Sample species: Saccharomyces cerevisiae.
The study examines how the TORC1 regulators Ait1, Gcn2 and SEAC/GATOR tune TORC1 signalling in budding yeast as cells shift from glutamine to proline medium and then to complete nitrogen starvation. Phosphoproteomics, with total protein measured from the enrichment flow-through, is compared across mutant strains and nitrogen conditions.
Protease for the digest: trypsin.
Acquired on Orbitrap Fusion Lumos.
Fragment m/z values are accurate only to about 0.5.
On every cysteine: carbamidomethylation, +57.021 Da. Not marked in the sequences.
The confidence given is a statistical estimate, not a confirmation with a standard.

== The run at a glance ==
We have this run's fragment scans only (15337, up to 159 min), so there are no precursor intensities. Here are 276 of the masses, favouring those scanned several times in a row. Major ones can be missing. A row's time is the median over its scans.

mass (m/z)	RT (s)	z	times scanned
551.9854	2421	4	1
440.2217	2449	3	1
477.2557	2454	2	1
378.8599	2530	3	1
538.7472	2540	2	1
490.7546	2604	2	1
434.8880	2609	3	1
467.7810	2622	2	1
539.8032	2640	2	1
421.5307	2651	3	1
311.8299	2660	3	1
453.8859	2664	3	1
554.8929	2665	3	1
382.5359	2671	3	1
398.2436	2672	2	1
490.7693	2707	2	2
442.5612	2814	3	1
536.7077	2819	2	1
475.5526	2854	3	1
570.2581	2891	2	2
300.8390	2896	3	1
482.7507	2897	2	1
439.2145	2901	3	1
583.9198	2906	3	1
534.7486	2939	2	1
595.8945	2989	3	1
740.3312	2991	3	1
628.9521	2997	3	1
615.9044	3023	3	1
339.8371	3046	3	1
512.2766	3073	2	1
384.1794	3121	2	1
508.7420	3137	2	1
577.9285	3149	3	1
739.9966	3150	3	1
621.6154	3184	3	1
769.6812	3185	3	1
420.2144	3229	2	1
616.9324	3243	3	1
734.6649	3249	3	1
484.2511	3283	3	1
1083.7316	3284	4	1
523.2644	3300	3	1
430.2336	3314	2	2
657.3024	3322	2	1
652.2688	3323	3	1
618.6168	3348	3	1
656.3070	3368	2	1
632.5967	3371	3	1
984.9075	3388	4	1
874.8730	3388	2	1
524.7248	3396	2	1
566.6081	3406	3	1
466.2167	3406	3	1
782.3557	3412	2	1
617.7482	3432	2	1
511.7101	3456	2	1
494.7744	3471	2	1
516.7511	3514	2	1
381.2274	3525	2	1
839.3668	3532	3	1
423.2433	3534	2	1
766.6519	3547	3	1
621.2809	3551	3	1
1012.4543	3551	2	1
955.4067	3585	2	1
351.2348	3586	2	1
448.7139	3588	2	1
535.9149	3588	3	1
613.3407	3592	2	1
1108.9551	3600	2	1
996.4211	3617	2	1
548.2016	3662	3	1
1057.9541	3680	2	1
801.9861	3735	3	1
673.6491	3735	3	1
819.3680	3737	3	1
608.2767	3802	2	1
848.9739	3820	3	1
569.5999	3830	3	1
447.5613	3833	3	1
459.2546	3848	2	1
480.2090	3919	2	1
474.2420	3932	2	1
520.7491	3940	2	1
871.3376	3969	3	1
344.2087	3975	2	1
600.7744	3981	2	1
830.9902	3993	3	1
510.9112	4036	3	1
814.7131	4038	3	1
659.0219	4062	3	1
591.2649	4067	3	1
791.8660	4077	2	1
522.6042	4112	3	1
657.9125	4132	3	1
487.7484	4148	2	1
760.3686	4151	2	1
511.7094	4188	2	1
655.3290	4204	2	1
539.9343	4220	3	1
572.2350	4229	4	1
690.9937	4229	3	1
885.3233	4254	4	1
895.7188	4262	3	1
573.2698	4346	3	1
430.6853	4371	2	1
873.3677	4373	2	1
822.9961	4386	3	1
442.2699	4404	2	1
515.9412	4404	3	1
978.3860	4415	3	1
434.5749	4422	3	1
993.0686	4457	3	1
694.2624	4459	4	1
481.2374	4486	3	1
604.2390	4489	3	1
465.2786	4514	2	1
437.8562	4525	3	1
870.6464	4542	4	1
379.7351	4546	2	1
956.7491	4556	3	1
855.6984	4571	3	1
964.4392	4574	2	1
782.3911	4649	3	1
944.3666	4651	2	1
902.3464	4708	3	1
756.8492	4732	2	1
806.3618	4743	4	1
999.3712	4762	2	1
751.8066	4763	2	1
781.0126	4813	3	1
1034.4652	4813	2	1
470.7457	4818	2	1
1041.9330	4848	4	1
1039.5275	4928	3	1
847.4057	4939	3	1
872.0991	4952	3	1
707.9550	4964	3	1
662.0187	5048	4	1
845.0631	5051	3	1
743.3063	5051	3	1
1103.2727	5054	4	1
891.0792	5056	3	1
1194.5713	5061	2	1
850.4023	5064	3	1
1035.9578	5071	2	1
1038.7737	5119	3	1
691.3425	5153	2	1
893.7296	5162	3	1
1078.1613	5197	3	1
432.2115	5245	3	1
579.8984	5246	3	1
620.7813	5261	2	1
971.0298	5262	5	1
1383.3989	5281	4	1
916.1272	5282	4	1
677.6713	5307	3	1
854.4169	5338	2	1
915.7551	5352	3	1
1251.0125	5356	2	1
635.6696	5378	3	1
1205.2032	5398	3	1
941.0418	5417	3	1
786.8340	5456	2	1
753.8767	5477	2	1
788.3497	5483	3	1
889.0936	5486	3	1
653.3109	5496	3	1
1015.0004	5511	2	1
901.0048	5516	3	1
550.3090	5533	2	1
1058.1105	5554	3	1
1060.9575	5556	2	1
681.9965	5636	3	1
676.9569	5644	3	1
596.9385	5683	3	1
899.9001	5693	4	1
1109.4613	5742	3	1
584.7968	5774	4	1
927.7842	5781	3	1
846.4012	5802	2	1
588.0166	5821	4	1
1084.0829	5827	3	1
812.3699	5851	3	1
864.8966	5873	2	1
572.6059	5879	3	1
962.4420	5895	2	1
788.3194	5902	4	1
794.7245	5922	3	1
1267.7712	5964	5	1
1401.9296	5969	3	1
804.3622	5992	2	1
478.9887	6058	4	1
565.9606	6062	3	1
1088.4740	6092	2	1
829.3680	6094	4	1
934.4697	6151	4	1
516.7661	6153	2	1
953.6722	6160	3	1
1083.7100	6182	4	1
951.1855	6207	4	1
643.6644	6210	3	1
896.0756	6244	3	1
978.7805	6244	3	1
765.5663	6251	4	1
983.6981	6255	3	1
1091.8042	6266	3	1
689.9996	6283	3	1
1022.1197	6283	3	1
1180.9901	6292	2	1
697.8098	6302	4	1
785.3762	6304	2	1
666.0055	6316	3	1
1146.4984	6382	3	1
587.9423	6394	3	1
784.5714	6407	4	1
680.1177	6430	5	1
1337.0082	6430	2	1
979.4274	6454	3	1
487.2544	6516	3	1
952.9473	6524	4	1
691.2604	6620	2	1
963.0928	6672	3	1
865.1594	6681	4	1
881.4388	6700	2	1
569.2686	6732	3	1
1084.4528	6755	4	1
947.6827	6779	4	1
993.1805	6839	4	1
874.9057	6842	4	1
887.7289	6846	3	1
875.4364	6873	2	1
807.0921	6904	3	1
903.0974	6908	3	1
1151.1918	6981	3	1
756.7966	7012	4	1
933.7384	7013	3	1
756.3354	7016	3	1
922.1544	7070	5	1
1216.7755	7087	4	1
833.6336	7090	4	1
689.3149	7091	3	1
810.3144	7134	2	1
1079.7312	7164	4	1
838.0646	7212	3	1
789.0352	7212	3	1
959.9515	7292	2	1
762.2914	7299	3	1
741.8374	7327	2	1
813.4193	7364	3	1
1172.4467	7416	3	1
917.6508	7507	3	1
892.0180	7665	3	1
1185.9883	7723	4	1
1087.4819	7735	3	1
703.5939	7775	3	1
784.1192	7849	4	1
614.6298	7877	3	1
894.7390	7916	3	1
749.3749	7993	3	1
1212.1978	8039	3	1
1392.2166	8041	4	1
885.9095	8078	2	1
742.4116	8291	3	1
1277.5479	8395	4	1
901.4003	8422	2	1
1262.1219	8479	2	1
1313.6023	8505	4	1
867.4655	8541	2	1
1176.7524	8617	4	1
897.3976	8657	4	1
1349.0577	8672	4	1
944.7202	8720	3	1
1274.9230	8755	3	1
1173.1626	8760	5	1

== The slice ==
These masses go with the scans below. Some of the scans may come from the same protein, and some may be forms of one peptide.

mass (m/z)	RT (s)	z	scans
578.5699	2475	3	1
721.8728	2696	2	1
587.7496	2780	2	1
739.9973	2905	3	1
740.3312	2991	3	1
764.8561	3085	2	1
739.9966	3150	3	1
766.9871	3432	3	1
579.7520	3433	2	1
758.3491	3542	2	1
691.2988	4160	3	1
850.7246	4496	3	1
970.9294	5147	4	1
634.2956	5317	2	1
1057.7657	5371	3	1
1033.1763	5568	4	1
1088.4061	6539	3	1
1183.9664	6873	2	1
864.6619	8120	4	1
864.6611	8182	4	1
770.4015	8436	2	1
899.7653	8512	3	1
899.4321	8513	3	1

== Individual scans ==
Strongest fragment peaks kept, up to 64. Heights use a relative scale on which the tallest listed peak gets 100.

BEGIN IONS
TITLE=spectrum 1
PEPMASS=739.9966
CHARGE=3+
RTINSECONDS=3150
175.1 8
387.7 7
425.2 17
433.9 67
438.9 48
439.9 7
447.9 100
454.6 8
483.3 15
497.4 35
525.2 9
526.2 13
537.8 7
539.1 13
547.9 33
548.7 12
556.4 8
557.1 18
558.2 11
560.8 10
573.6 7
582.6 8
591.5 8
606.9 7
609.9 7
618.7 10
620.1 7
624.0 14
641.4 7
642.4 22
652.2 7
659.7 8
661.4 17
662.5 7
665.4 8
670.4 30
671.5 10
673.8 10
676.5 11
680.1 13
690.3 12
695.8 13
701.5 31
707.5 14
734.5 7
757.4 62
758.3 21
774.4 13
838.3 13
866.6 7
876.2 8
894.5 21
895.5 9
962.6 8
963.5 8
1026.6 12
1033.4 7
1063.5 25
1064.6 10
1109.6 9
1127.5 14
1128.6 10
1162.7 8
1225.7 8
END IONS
Explained peaks: y1 +R at 175.1, y11 at 1225.7, y16(3+) at 573.6, b5 at 557.1, b8 +LSH at 894.5, b8(2+) at 447.9, b9(2+) +V at 497.4, b10(2+) +T at 547.9, b11(2+) +S at 591.5, y8-H3PO4 at 838.3, y11-H3PO4 at 1127.5, b4-NH3 at 483.3, b6-H2O at 652.2, b13-H2O(2+) at 661.4, b6 or b13(2+) at 670.4, b7 or b15(2+) at 757.4, precursor-H3PO4(3+) at 707.5, b8 M+1 at 895.5, y11-H3PO4 M+1 at 1128.6
Ranked matches:
1. RSQQGLSHVTSTGSSS[Phospho]SM[Oxidation]ER (40%)
2. RSQQGLSHVTSTGSS[Phospho]SSM[Oxidation]ER (25%)
3. RSQQGLSHVTSTGSSSS[Phospho]M[Oxidation]ER (20%)
4. RSQQGLSHVTSTGS[Phospho]SSSM[Oxidation]ER (10%)
Same sequence; the site is what is uncertain.
From: Cell wall assembly regulator SMI1 (SMI1, P32566)

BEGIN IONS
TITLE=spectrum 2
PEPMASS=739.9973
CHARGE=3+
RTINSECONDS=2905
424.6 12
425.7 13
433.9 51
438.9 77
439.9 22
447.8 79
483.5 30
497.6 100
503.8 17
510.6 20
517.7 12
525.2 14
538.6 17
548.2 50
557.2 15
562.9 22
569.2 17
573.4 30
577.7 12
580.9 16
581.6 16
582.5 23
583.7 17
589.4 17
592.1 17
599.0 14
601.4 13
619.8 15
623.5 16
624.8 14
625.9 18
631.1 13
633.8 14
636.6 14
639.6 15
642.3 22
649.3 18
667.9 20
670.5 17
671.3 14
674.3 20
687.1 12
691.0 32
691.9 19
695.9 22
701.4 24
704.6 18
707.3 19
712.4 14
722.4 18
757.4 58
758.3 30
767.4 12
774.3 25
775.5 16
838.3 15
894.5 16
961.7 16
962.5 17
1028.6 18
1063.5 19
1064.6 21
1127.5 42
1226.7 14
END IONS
Explained peaks: y6 at 712.4, y10(2+) at 562.9, b5 at 557.2, b7 +LS at 757.4, b8 +H at 894.5, b8(2+) at 447.8, b9(2+) +V at 497.6, b10(2+) +T at 548.2, y8-H3PO4 at 838.3, b13(2+) or b6 at 670.5, precursor-H3PO4(3+) at 707.3, b7 M+1 at 758.3
Ranked matches:
1. RSQQGLSHVTSTGS[Phospho]SSSM[Oxidation]ER (55%)
2. RSQQGLSHVTSTGSS[Phospho]SSM[Oxidation]ER (15%)
3. RSQQGLSHVTSTGSSS[Phospho]SM[Oxidation]ER (10%)
4. RSQQGLSHVTSTGSSSS[Phospho]M[Oxidation]ER (5%)
Same sequence; the site is what is uncertain.
From: Cell wall assembly regulator SMI1 (SMI1, P32566)

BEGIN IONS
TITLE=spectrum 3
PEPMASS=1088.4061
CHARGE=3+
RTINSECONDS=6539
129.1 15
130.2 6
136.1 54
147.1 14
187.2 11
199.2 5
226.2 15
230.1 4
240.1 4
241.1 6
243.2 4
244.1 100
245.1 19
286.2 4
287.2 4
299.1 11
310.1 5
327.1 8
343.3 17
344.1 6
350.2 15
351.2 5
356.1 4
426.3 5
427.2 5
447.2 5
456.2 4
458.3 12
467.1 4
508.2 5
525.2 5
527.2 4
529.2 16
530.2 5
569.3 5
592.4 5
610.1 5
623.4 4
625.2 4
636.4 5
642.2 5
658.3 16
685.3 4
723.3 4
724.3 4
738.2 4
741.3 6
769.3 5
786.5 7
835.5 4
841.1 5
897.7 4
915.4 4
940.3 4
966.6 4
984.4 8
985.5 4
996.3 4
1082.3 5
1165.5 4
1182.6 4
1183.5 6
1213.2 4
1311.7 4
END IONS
Explained peaks: y1 +K at 147.1, y2 +P at 244.1, y3 +V at 343.3, y4 +D at 458.3, y5 +A at 529.2, y6 +E at 658.3, y7 +Q at 786.5, y8 +E at 915.4, b2 +GE at 187.2, b3 +Y at 350.2, y1-H2O at 129.1, y2-H2O at 226.2, Imm-Y at 136.1, b3 M+1 at 351.2, y5 M+1 at 530.2
Ranked matches:
1. GEYYNQDNNDGLEEDES[Phospho]ES[Phospho]EQEADVPK (85%)
2. GEYY[Phospho]NQDNNDGLEEDESES[Phospho]EQEADVPK (10%)
Same sequence; the site is what is uncertain.
From: FK506-binding protein 4 (FPR4, Q06205)

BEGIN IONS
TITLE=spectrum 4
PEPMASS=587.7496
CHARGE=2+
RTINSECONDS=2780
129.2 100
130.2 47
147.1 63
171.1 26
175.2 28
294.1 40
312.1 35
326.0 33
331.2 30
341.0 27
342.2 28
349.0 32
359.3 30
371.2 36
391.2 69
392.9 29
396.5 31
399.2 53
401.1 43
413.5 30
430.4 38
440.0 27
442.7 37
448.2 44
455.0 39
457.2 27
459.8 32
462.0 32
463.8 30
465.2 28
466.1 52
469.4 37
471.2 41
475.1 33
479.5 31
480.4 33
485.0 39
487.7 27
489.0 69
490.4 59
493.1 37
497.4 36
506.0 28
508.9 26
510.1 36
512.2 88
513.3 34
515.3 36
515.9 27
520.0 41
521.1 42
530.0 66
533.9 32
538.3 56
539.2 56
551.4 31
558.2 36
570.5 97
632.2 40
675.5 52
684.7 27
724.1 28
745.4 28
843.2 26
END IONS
Explained peaks: y1 +K at 147.1, y2 +M[Oxidation] at 294.1, y3 +P at 391.2, y4 +S[Phospho] at 558.2, y8(2+) at 480.4, y6-H3PO4(2+) at 331.2
Ranked matches:
1. QSLSNSS[Phospho]PM[Oxidation]K (90%)
2. QSLSNS[Phospho]SPM[Oxidation]K (5%)
Same sequence; the site is what is uncertain.
From: Origin recognition complex subunit 6 (ORC6, P38826)

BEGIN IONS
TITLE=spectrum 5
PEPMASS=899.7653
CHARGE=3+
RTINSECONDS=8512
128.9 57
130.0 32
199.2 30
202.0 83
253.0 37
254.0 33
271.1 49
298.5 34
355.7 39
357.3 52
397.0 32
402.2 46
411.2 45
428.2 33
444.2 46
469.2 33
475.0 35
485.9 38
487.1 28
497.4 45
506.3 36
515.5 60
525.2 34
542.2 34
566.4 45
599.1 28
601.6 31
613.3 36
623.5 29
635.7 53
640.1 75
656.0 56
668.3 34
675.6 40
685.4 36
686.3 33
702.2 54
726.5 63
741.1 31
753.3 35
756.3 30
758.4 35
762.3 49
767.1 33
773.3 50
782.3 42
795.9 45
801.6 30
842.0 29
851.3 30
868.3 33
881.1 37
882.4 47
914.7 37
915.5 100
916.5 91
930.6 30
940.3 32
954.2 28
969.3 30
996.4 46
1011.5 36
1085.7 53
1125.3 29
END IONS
Explained peaks: y3 +PLK at 357.3, y4 +S at 444.2, y7 +DIE at 801.6, y8 +N at 915.5, y10 +GI at 1085.7, y15(2+) at 773.3, b2 +NS at 202.0, b4 +SI at 402.2
Ranked matches:
1. NSSIIILS[Phospho]DEDESGAGINDIESPLK at M+1 (45%)
2. NSSIIILSDEDES[Phospho]GAGINDIESPLK at M+1 (40%)
Same sequence; the site is what is uncertain.
From: ATP-dependent helicase ULS1 (ULS1, Q08562)

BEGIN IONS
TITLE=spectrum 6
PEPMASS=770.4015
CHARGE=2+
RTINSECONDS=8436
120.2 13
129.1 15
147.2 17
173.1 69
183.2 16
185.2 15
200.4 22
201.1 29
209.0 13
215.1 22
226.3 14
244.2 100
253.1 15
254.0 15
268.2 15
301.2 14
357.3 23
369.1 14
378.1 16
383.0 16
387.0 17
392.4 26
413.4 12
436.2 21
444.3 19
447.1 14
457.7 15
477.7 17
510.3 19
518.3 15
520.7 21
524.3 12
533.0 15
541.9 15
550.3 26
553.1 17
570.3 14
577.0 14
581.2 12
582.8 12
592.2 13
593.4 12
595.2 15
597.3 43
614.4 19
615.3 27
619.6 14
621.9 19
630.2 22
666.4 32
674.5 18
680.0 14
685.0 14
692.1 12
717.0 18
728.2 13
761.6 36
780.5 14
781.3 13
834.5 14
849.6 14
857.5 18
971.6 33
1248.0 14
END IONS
Explained peaks: y1 +K at 147.2, y2 +P at 244.2, y3 +I at 357.3, y4 +S at 444.3, y6 +GL at 614.4, y9 +PLF at 971.6, b2 +SL at 201.1, b6 at 666.4, y1-H2O at 129.1, y2-H2O at 226.3, y6-NH3 at 597.3, y8-NH3 at 857.5, b2-H2O at 183.2, a2 at 173.1, Imm-F at 120.2
Ranked matches:
1. SLNSS[Phospho]PLFGLSIPK (85%)
2. SLNS[Phospho]SPLFGLSIPK (10%)
Same sequence; the site is what is uncertain.
From: DNA polymerase alpha subunit B (POL12, P38121)

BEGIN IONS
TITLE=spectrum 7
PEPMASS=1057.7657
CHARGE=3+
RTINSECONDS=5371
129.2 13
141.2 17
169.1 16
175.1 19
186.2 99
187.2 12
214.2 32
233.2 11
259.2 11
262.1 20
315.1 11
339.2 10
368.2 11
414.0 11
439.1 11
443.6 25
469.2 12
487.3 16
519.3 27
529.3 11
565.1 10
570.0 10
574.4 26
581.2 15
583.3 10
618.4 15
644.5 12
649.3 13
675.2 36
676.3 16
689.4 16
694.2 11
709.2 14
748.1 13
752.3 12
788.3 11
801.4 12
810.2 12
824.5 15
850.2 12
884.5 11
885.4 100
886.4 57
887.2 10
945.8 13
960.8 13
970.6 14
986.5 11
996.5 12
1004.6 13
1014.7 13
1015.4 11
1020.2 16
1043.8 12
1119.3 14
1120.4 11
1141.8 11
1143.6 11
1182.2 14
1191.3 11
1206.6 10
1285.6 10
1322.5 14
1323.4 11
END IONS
Explained peaks: y1 +R at 175.1, y2 +S at 262.1, y4 +QE at 519.3, y5 +V at 618.4, y6 +G at 675.2, y7 +L at 788.3, y8 +P at 885.4, y9 +E at 1014.7, y10 +E at 1143.6, b2 +NV at 214.2, y9-H2O at 996.5, y18-H3PO4(2+) at 1004.6, a2 at 186.2, y6 M+1 at 676.3, y8 M+1 at 886.4
Ranked matches:
1. NVDSDEYENHESDPTS[Phospho]EEEPLGVQESR (30%)
2. NVDSDEYENHES[Phospho]DPTSEEEPLGVQESR (30%)
3. NVDSDEYENHESDPT[Phospho]SEEEPLGVQESR (15%)
4. NVDS[Phospho]DEYENHESDPTSEEEPLGVQESR (10%)
Same sequence; the site is what is uncertain.
From: Origin recognition complex subunit 6 (ORC6, P38826)

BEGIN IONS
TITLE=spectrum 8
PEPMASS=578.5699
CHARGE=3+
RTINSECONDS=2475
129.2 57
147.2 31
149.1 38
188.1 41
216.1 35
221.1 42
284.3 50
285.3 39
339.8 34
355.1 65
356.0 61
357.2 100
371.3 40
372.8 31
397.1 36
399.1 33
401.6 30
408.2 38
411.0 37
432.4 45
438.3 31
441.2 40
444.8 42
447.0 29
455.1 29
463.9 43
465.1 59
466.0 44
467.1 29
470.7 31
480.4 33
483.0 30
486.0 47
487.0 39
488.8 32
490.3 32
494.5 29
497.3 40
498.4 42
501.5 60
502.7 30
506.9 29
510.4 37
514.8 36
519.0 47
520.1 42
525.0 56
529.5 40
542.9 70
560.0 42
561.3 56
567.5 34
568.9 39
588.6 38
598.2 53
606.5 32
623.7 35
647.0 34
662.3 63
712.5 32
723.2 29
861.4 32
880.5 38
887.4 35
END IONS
Explained peaks: nothing assigned
Ranked matches: unknown

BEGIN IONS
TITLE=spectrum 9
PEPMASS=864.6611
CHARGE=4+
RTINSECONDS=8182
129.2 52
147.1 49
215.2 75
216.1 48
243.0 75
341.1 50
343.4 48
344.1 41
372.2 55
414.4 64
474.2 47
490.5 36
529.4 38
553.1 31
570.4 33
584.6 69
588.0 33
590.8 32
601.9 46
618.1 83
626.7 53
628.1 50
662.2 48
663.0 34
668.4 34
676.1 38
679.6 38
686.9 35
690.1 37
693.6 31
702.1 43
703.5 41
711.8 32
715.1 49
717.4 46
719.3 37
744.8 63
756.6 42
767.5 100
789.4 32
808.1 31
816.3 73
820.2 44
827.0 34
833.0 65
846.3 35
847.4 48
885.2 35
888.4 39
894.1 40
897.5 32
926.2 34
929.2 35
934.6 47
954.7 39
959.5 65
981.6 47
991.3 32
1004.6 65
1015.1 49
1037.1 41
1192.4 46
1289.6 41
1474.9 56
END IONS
Explained peaks: y1 +K at 147.1, y3 +PV at 343.4, y4 +A at 414.4, y5 +D at 529.4, y8 +AFV at 846.3, y9 +L at 959.5, y14 at 1474.9, y16(3+) +S[Phospho]K at 590.8, y17(2+) +S at 929.2, b2 +IE at 243.0, b3 +E at 372.2, a2 at 215.2, a3 at 344.1
Ranked matches:
1. IEELPPSDTDDHSYSS[Phospho]KPGDVFLAFVDAPVK (40%)
2. IEELPPSDTDDHSYS[Phospho]SKPGDVFLAFVDAPVK (25%)
3. IEELPPSDTDDHS[Phospho]YSSKPGDVFLAFVDAPVK (15%)
4. IEELPPS[Phospho]DTDDHSYSSKPGDVFLAFVDAPVK (5%)
Same sequence; the site is what is uncertain.
From: 20S rRNA accumulation protein 4 (TSR4, P25040)

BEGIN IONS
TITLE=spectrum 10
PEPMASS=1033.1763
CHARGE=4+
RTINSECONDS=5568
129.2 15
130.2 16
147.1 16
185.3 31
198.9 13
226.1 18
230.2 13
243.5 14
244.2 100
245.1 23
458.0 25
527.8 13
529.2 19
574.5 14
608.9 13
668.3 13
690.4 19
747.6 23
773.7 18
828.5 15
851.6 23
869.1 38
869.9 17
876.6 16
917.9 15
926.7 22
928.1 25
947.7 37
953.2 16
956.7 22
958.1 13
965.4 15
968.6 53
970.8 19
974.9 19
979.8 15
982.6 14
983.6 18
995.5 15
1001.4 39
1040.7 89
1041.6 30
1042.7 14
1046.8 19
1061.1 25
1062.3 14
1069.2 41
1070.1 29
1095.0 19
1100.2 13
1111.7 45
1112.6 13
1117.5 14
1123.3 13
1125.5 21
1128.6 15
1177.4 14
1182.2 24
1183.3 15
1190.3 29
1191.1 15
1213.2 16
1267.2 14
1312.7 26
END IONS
Relative to scan 3, the neutral mass is about 866.48 Da heavier. Recurring here: scan 3's y1, y2 and y5.
Explained peaks: y1 +K at 147.1, y2 +P at 244.2, y5 +ADV at 529.2, y14(2+) at 876.6, b10(2+) at 608.9, b12(2+) +YN at 747.6, b14(2+) +QD at 869.1, b17(2+) +NND at 1040.7, b18(2+) +G at 1069.2, b19(2+) +L at 1125.5, b20(2+) +E at 1190.3, y1-NH3 at 130.2, y2-H2O at 226.1, a1 or y1-H2O at 129.2
Ranked matches:
1. RNPELTRGEYYNQDNNDGLEEDES[Phospho]ES[Phospho]EQEADVPK (90%)
From: FK506-binding protein 4 (FPR4, Q06205)

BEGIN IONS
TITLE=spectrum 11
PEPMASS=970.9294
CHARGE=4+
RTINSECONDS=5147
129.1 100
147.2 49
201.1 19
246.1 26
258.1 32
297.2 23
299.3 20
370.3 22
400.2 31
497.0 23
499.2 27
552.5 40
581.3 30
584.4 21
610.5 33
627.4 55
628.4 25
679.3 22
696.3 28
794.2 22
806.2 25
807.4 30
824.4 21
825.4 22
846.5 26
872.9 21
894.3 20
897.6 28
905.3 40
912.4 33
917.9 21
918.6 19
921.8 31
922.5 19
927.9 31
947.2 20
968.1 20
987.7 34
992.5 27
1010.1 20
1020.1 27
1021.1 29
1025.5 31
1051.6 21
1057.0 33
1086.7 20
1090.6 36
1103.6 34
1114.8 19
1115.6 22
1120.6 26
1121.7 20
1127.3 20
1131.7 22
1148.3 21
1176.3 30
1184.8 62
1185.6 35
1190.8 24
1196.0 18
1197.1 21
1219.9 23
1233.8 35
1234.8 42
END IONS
Explained peaks: y1 +K at 147.2, y2 +V at 246.1, y5 +HES[Phospho] at 679.3, y6 +D at 794.2, y7 +Q at 922.5, b3 +KVA at 299.3, b4 +A at 370.3, b5 +E at 499.2, b6 +Q at 627.4, b9 +PST at 912.4, b10 +L at 1025.5, b23(2+) at 1176.3, b24(2+) +D at 1233.8, y1-H2O at 129.1, y5-H3PO4 at 581.3, y6-H3PO4 at 696.3, b16-H3PO4(2+) at 825.4, b18-H3PO4(2+) at 918.6, b23-H3PO4(2+) at 1127.3, b24-H3PO4(2+) at 1184.8, y7-H3PO4 or y15-H3PO4(2+) at 824.4, y20(2+) or b22-H2O(2+) at 1131.7, b6 M+1 at 628.4
Ranked matches:
1. KVAAEQPSTLNAES[Phospho]IKGEDSGSADVQS[Phospho]VQDHES[Phospho]VK (25%)
2. KVAAEQPSTLNAES[Phospho]IKGEDSGS[Phospho]ADVQSVQDHES[Phospho]VK (15%)
3. KVAAEQPSTLNAES[Phospho]IKGEDS[Phospho]GSADVQSVQDHES[Phospho]VK (15%)
4. KVAAEQPSTLNAESIKGEDSGS[Phospho]ADVQS[Phospho]VQDHES[Phospho]VK (10%)
Same sequence; the site is what is uncertain.
From: Cell wall assembly regulator SMI1 (SMI1, P32566), if the peptide is right

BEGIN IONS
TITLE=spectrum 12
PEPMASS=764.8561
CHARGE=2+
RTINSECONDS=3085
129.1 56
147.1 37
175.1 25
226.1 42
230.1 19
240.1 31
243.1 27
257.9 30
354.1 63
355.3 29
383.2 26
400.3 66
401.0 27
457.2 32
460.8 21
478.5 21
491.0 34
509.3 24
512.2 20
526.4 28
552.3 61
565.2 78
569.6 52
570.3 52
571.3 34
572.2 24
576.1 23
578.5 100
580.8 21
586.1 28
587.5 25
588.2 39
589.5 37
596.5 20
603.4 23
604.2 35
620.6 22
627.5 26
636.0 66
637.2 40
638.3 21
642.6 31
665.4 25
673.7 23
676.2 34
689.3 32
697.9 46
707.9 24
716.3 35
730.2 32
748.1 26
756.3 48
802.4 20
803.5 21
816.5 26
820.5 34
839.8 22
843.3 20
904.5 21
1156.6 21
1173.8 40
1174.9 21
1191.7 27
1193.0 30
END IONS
Explained peaks: y1 +R at 175.1, y3 +PQ at 400.3, y9(2+) at 588.2, b2 +EQ at 257.9, y3-NH3 at 383.2, y7-H3PO4 at 820.5, y9-H2O at 1156.6, y10-H2O(2+) at 627.5, b2-H2O at 240.1, b7-H2O at 843.3, a2 at 230.1, b9(2+) or b10-H3PO4(2+) at 565.2, precursor-H3PO4(2+) at 716.3
Ranked matches:
1. EQPQQHITS[Phospho]PQR (85%)
2. EQPQQHIT[Phospho]SPQR (15%)
Same sequence; the site is what is uncertain.
From: Uncharacterized transcriptional regulatory protein YLR278C (YLR278C, Q05854)

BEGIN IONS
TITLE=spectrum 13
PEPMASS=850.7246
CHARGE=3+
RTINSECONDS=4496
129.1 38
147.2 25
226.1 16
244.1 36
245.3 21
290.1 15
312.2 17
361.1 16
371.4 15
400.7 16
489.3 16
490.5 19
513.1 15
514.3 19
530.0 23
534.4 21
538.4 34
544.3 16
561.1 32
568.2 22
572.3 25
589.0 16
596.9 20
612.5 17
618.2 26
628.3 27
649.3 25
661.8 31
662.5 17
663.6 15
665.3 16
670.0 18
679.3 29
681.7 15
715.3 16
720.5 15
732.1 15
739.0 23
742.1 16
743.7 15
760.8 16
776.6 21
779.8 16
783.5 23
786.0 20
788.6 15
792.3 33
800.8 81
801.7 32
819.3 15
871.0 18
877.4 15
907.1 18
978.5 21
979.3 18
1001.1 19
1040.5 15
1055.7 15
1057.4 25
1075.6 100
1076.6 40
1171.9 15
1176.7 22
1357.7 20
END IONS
Explained peaks: y5 at 561.1, y6 +T at 662.5, y7 +N at 776.6, y8 +T at 877.4, y9 +T at 978.5, y10 +P at 1075.6, y10(2+) at 538.4, y11 +T at 1176.7, y11(2+) at 589.0, b3 +SSD at 290.1, b4 +A at 361.1, b5 +K at 489.3, y5-NH3 at 544.3, b6-H3PO4 at 572.3, b16-H3PO4(2+) at 788.6, a2 at 147.2, y10 M+1 at 1076.6
Ranked matches:
1. SSDAKT[Phospho]PGSSTFQTPTTNTPTTSR (65%)
2. SSDAKTPGS[Phospho]STFQTPTTNTPTTSR (10%)
3. SSDAKTPGSS[Phospho]TFQTPTTNTPTTSR (10%)
4. SSDAKTPGSST[Phospho]FQTPTTNTPTTSR (5%)
Same sequence; the site is what is uncertain.
From: DNA polymerase alpha subunit B (POL12, P38121)

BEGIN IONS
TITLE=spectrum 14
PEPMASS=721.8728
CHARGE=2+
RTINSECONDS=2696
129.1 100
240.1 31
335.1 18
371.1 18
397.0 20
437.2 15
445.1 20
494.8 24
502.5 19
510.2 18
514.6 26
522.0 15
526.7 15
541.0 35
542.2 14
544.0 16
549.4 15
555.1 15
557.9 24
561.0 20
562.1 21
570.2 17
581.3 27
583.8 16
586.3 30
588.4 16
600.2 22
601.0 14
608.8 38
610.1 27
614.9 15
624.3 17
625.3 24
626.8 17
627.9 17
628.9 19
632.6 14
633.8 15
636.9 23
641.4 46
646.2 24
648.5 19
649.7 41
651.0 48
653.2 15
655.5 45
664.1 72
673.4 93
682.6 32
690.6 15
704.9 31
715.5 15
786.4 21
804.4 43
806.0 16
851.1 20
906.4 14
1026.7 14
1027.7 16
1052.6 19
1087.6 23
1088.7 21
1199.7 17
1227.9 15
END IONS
Explained peaks: y7 at 648.5, y9 +GV at 804.4, y1-H2O at 129.1, y9-H2O at 786.4, y12-H3PO4 at 1087.6, y13-H3PO4(2+) at 608.8, b2-H2O at 240.1
Ranked matches:
1. KET[Phospho]SIGVSATGGKK (50%)
2. KETS[Phospho]IGVSATGGKK (40%)
Same sequence; the site is what is uncertain.
From: DNA-directed RNA polymerase I subunit RPA14 (RPA14, P50106)

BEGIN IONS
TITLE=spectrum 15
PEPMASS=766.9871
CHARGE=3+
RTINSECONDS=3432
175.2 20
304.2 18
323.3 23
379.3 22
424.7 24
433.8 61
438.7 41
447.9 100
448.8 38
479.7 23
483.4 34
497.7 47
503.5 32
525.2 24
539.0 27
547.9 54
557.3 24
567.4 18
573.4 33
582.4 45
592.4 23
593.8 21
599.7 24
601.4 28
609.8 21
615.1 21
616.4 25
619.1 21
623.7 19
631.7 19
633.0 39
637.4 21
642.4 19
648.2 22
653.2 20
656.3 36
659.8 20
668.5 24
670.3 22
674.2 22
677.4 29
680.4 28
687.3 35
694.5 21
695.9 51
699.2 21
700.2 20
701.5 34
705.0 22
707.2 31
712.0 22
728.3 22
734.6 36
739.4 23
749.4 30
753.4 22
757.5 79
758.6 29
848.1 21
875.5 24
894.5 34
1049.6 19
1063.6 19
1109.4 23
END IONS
Explained peaks: y1 +R at 175.2, y2 +E at 304.2, b5 at 557.3, b6 +L at 670.3, b7 +S at 757.5, b7(2+) at 379.3, b8 +H at 894.5, b8(2+) at 447.9, b9(2+) +V at 497.7, b10(2+) +T at 547.9, b11(2+) +S[Phospho] at 631.7, b7-H2O at 739.4, b10-H2O(2+) at 539.0, b11-H3PO4(2+) at 582.4, b12-H3PO4(2+) at 633.0, b13-H2O(2+) at 701.5, b17-H3PO4(2+) at 875.5, a6 at 642.4, b14-H3PO4(2+) or y5 at 705.0, b7 M+1 at 758.6
Ranked matches:
1. RSQQGLSHVTS[Phospho]TGSSSS[Phospho]M[Oxidation]ER at M+1 (20%)
2. RSQQGLSHVTS[Phospho]TGSSS[Phospho]SM[Oxidation]ER at M+1 (15%)
3. RSQQGLSHVTS[Phospho]TGS[Phospho]SSSM[Oxidation]ER at M+1 (10%)
4. RSQQGLSHVTS[Phospho]TGSS[Phospho]SSM[Oxidation]ER at M+1 (5%)
Same sequence; the site is what is uncertain.
From: Cell wall assembly regulator SMI1 (SMI1, P32566), if the peptide is right

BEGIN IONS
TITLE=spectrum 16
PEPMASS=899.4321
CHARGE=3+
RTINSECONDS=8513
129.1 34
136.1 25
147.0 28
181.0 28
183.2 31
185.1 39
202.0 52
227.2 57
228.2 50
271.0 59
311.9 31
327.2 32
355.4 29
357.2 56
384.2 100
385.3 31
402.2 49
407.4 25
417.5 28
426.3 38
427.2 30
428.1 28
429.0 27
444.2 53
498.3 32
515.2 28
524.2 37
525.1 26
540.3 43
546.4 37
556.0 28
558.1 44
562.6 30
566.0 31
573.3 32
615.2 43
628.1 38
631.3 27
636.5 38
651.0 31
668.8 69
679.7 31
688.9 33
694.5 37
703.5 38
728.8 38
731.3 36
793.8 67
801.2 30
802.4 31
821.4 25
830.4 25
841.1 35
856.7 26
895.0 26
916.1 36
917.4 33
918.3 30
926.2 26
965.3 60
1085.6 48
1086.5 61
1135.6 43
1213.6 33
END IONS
Explained peaks: y1 +K at 147.0, y3 +PL at 357.2, y4 +S at 444.2, y5 +E at 573.3, y10 at 1085.6, y12 +GA at 1213.6, y13(2+) +S at 651.0, y17(2+) at 895.0, b2 +NS at 202.0, b4 +SI at 402.2, b5 +I at 515.2, y1-H2O at 129.1, b4-H2O at 384.2, b4-H2O M+1 at 385.3
Ranked matches:
1. NSSIIILS[Phospho]DEDESGAGINDIESPLK (75%)
2. NSSIIILSDEDES[Phospho]GAGINDIESPLK (20%)
Same sequence; the site is what is uncertain.
From: ATP-dependent helicase ULS1 (ULS1, Q08562)

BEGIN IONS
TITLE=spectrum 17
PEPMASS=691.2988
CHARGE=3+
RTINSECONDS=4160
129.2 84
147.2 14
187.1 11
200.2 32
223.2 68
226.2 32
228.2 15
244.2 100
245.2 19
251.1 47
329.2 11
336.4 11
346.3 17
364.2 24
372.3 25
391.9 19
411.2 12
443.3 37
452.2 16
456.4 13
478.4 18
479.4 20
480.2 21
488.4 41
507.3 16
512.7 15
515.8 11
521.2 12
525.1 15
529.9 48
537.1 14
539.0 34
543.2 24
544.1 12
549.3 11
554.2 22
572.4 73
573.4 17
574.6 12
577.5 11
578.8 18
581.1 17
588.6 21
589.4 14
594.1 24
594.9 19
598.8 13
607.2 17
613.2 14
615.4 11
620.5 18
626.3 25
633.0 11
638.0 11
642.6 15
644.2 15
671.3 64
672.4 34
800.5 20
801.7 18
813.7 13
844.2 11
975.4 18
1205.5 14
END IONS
Explained peaks: y1 +K at 147.2, y2 +P at 244.2, y3 +K at 372.3, y4 +A at 443.3, y5 +E at 572.4, y6 +V at 671.3, y7 +E at 800.5, b2 +HI at 251.1, b3 +I at 364.2, b4 +N at 478.4, y1-H2O at 129.2, y2-H2O at 226.2, b3-H2O at 346.3, a2 at 223.2, y6(2+) or a3 at 336.4, y5 M+1 at 573.4, y6 M+1 at 672.4
Ranked matches:
1. HIINES[Phospho]DS[Phospho]DTEVEAKPK (90%)
2. HIINES[Phospho]DSDT[Phospho]EVEAKPK (5%)
Same sequence; the site is what is uncertain.
From: Mediator of replication checkpoint protein 1 (MRC1, P25588)

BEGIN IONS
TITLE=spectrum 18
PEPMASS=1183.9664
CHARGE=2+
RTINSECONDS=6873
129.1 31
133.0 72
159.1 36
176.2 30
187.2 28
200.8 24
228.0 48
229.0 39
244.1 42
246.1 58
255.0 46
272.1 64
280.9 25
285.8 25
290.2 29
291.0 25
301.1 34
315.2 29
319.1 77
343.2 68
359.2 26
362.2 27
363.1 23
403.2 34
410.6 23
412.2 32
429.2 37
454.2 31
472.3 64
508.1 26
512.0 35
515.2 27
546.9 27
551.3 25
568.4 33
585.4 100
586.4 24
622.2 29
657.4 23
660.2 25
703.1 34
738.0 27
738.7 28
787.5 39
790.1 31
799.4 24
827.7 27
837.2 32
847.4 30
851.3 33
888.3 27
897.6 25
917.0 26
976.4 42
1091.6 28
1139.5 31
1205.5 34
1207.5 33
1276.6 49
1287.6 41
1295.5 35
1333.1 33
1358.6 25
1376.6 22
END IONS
Explained peaks: nothing assigned
Ranked matches: not identified

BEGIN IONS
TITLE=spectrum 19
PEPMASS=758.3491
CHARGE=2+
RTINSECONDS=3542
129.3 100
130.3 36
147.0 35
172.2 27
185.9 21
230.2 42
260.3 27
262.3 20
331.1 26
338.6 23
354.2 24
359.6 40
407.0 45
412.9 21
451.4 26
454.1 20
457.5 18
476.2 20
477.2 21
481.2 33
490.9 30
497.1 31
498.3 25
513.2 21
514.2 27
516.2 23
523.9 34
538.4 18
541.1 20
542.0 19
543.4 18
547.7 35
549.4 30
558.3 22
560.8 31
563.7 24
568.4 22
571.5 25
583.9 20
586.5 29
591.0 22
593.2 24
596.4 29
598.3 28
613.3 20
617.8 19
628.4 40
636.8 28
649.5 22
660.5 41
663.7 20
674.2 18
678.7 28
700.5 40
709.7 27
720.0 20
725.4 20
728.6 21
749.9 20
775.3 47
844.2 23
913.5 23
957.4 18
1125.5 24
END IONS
Explained peaks: y1 +K at 147.0, y2 +I at 260.3, y7 at 775.3, b2 +KT at 230.2, b10 at 1125.5, y1-H2O at 129.3
Ranked matches:
1. KTQESS[Phospho]PSAEMIK (65%)
2. KTQES[Phospho]SPSAEMIK (25%)
3. KT[Phospho]QESSPSAEMIK (5%)
Same sequence; the site is what is uncertain.
From: ATP-dependent helicase ULS1 (ULS1, Q08562)

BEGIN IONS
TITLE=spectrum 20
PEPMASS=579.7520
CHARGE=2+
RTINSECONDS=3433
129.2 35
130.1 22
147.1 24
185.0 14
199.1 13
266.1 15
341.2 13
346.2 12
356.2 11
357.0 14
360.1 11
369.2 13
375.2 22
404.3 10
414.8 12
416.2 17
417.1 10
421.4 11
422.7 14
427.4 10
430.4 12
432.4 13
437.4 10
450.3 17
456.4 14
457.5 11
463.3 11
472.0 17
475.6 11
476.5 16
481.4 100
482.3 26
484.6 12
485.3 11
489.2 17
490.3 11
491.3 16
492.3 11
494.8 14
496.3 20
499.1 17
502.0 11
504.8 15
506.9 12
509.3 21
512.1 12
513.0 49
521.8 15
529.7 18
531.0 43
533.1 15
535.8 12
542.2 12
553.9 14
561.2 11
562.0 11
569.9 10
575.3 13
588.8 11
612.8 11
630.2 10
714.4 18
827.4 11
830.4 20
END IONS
Relative to scan 4, this peptide measures about 16.00 Da lighter. Shared peaks include scan 4's y1. Moved by the same mass: scan 4's y3 to 375.2, y4 to 542.2.
Explained peaks: y1 +K at 147.1, y3 +PM at 375.2, y4 +S[Phospho] at 542.2, y7 +SNS at 830.4, b4 at 416.2, y1-H2O at 129.2, b2-NH3 at 199.1, precursor-H3PO4(2+) at 531.0
Ranked matches:
1. QSLSNSS[Phospho]PMK (90%)
From: Origin recognition complex subunit 6 (ORC6, P38826)

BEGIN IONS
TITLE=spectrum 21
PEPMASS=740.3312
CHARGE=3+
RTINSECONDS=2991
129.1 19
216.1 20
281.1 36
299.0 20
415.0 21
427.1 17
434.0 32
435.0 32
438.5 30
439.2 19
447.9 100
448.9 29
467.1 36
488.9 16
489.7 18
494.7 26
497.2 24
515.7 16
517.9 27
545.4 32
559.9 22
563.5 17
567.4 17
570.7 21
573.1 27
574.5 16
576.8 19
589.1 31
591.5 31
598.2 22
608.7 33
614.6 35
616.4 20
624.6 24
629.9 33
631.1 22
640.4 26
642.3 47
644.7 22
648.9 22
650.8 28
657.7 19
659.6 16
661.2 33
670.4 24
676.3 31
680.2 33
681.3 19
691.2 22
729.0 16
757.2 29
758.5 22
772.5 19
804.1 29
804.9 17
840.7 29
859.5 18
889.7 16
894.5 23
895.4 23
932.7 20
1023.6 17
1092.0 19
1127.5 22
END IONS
Explained peaks: nothing assigned
Ranked matches: no confident match

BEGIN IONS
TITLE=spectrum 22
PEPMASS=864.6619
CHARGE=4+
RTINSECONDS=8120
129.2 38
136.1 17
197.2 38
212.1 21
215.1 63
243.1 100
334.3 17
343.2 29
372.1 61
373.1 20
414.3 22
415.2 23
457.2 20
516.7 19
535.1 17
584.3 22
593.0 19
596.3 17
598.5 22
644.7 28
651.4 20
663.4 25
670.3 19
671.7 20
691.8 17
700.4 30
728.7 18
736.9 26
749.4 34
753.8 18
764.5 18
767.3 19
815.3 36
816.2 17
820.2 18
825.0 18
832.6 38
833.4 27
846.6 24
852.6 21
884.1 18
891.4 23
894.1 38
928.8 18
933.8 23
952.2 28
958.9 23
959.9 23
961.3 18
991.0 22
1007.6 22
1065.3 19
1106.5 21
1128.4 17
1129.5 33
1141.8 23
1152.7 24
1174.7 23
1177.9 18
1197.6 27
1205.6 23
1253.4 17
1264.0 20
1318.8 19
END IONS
Explained peaks: y3 +PVK at 343.2, y4 +A at 414.3, y10 at 1106.5, y11 +V at 1205.6, y15(3+) at 535.1, y17(2+) +SS[Phospho] at 928.8, b2 +IE at 243.1, b3 +E at 372.1, y1-H2O at 129.2, a2 at 215.1, a4 at 457.2, a6 at 651.4, y25-H3PO4(3+) or b24(3+) at 894.1, Imm-Y at 136.1, b3 M+1 at 373.1
Ranked matches:
1. IEELPPSDTDDHSYSS[Phospho]KPGDVFLAFVDAPVK (25%)
2. IEELPPSDTDDHSYS[Phospho]SKPGDVFLAFVDAPVK (20%)
3. IEELPPS[Phospho]DTDDHSYSSKPGDVFLAFVDAPVK (15%)
4. IEELPPSDTDDHSY[Phospho]SSKPGDVFLAFVDAPVK (15%)
Same sequence; the site is what is uncertain.
From: 20S rRNA accumulation protein 4 (TSR4, P25040)

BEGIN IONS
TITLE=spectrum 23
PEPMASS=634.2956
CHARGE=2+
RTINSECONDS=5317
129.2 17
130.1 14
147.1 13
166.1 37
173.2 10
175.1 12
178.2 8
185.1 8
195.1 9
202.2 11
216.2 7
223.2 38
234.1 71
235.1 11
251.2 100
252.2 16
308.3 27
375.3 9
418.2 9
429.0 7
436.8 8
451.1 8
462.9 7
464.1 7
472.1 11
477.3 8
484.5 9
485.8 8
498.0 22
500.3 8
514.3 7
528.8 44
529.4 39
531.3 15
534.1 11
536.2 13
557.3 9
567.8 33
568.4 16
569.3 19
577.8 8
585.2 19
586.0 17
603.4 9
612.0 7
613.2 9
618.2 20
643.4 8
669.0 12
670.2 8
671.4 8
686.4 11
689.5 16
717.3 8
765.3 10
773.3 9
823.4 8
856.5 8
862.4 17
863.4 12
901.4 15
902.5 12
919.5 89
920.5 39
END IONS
Explained peaks: y1 +K at 147.1, y3 +DS[Phospho] at 429.0, y10(2+) at 577.8, b2 +LH at 251.2, b3 +G at 308.3, y1-H2O at 129.2, y2-H3PO4 at 216.2, y4-H3PO4 at 418.2, y5-H3PO4 at 531.3, y6-H3PO4 at 618.2, y7-H3PO4 at 765.3, y8-H3PO4 at 862.4, y9-H3PO4 at 919.5, y9-H2O(2+) at 500.3, y10-H3PO4(2+) at 528.8, a2 at 223.2, y9-H3PO4 M+1 at 920.5
Ranked matches:
1. LHGPFSLSDS[Phospho]K (85%)
2. LHGPFSLS[Phospho]DSK (10%)
Same sequence; the site is what is uncertain.
From: DNA polymerase alpha subunit B (POL12, P38121)

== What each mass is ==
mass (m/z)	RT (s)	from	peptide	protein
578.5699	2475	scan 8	unknown	-
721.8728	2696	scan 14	KET[Phospho]SIGVSATGGKK (site uncertain)	RPA14
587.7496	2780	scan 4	QSLSNSS[Phospho]PM[Oxidation]K (site uncertain)	ORC6
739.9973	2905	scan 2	RSQQGLSHVTSTGS[Phospho]SSSM[Oxidation]ER (site uncertain)	SMI1
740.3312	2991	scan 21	unknown	-
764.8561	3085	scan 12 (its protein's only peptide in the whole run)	EQPQQHITS[Phospho]PQR (site uncertain)	YLR278C (rests on one peptide)
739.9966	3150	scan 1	RSQQGLSHVTSTGSSS[Phospho]SM[Oxidation]ER (site uncertain)	SMI1
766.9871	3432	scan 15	RSQQGLSHVTS[Phospho]TGSSSS[Phospho]M[Oxidation]ER at M+1 (only a guess)	SMI1, if the peptide is right
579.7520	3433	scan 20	QSLSNSS[Phospho]PMK	ORC6
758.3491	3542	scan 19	KTQESS[Phospho]PSAEMIK (site uncertain)	ULS1
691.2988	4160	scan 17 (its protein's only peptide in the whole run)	HIINES[Phospho]DS[Phospho]DTEVEAKPK (site uncertain)	MRC1 (rests on one peptide)
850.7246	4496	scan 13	SSDAKT[Phospho]PGSSTFQTPTTNTPTTSR (site uncertain)	POL12
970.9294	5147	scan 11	KVAAEQPSTLNAES[Phospho]IKGEDSGSADVQS[Phospho]VQDHES[Phospho]VK (only a guess)	SMI1, if the peptide is right
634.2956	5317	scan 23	LHGPFSLSDS[Phospho]K (site uncertain)	POL12
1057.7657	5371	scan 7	NVDSDEYENHESDPTS[Phospho]EEEPLGVQESR (site uncertain)	ORC6
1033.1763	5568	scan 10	RNPELTRGEYYNQDNNDGLEEDES[Phospho]ES[Phospho]EQEADVPK	FPR4
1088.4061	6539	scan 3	GEYYNQDNNDGLEEDES[Phospho]ES[Phospho]EQEADVPK (site uncertain)	FPR4
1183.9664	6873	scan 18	unknown	-
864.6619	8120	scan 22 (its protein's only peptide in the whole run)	IEELPPSDTDDHSYSS[Phospho]KPGDVFLAFVDAPVK (site uncertain)	TSR4 (rests on one peptide)
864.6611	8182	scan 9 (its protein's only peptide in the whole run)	IEELPPSDTDDHSYSS[Phospho]KPGDVFLAFVDAPVK (site uncertain)	TSR4 (rests on one peptide)
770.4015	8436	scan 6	SLNSS[Phospho]PLFGLSIPK (site uncertain)	POL12
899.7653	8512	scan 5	NSSIIILS[Phospho]DEDESGAGINDIESPLK at M+1 (site uncertain)	ULS1
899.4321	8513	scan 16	NSSIIILS[Phospho]DEDESGAGINDIESPLK (site uncertain)	ULS1

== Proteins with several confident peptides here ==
- Scans 3 and 10: 2 peptides of FK506-binding protein 4 (FPR4, Q06205). These scans cover residues 57-90 of its 392 residues.
- Scans 4, 7 and 20: 2 peptides of Origin recognition complex subunit 6 (ORC6, P38826). These scans cover residues 100-109 and 213-239 of its 435 residues.
- Scans 5, 16 and 19: 2 peptides of ATP-dependent helicase ULS1 (ULS1, Q08562). These scans cover residues 116-128 and 368-392 of its 1619 residues.
- Scans 6, 13 and 23: 3 peptides of DNA polymerase alpha subunit B (POL12, P38121). These scans cover residues 97-110, 119-129 and 172-195 of its 705 residues.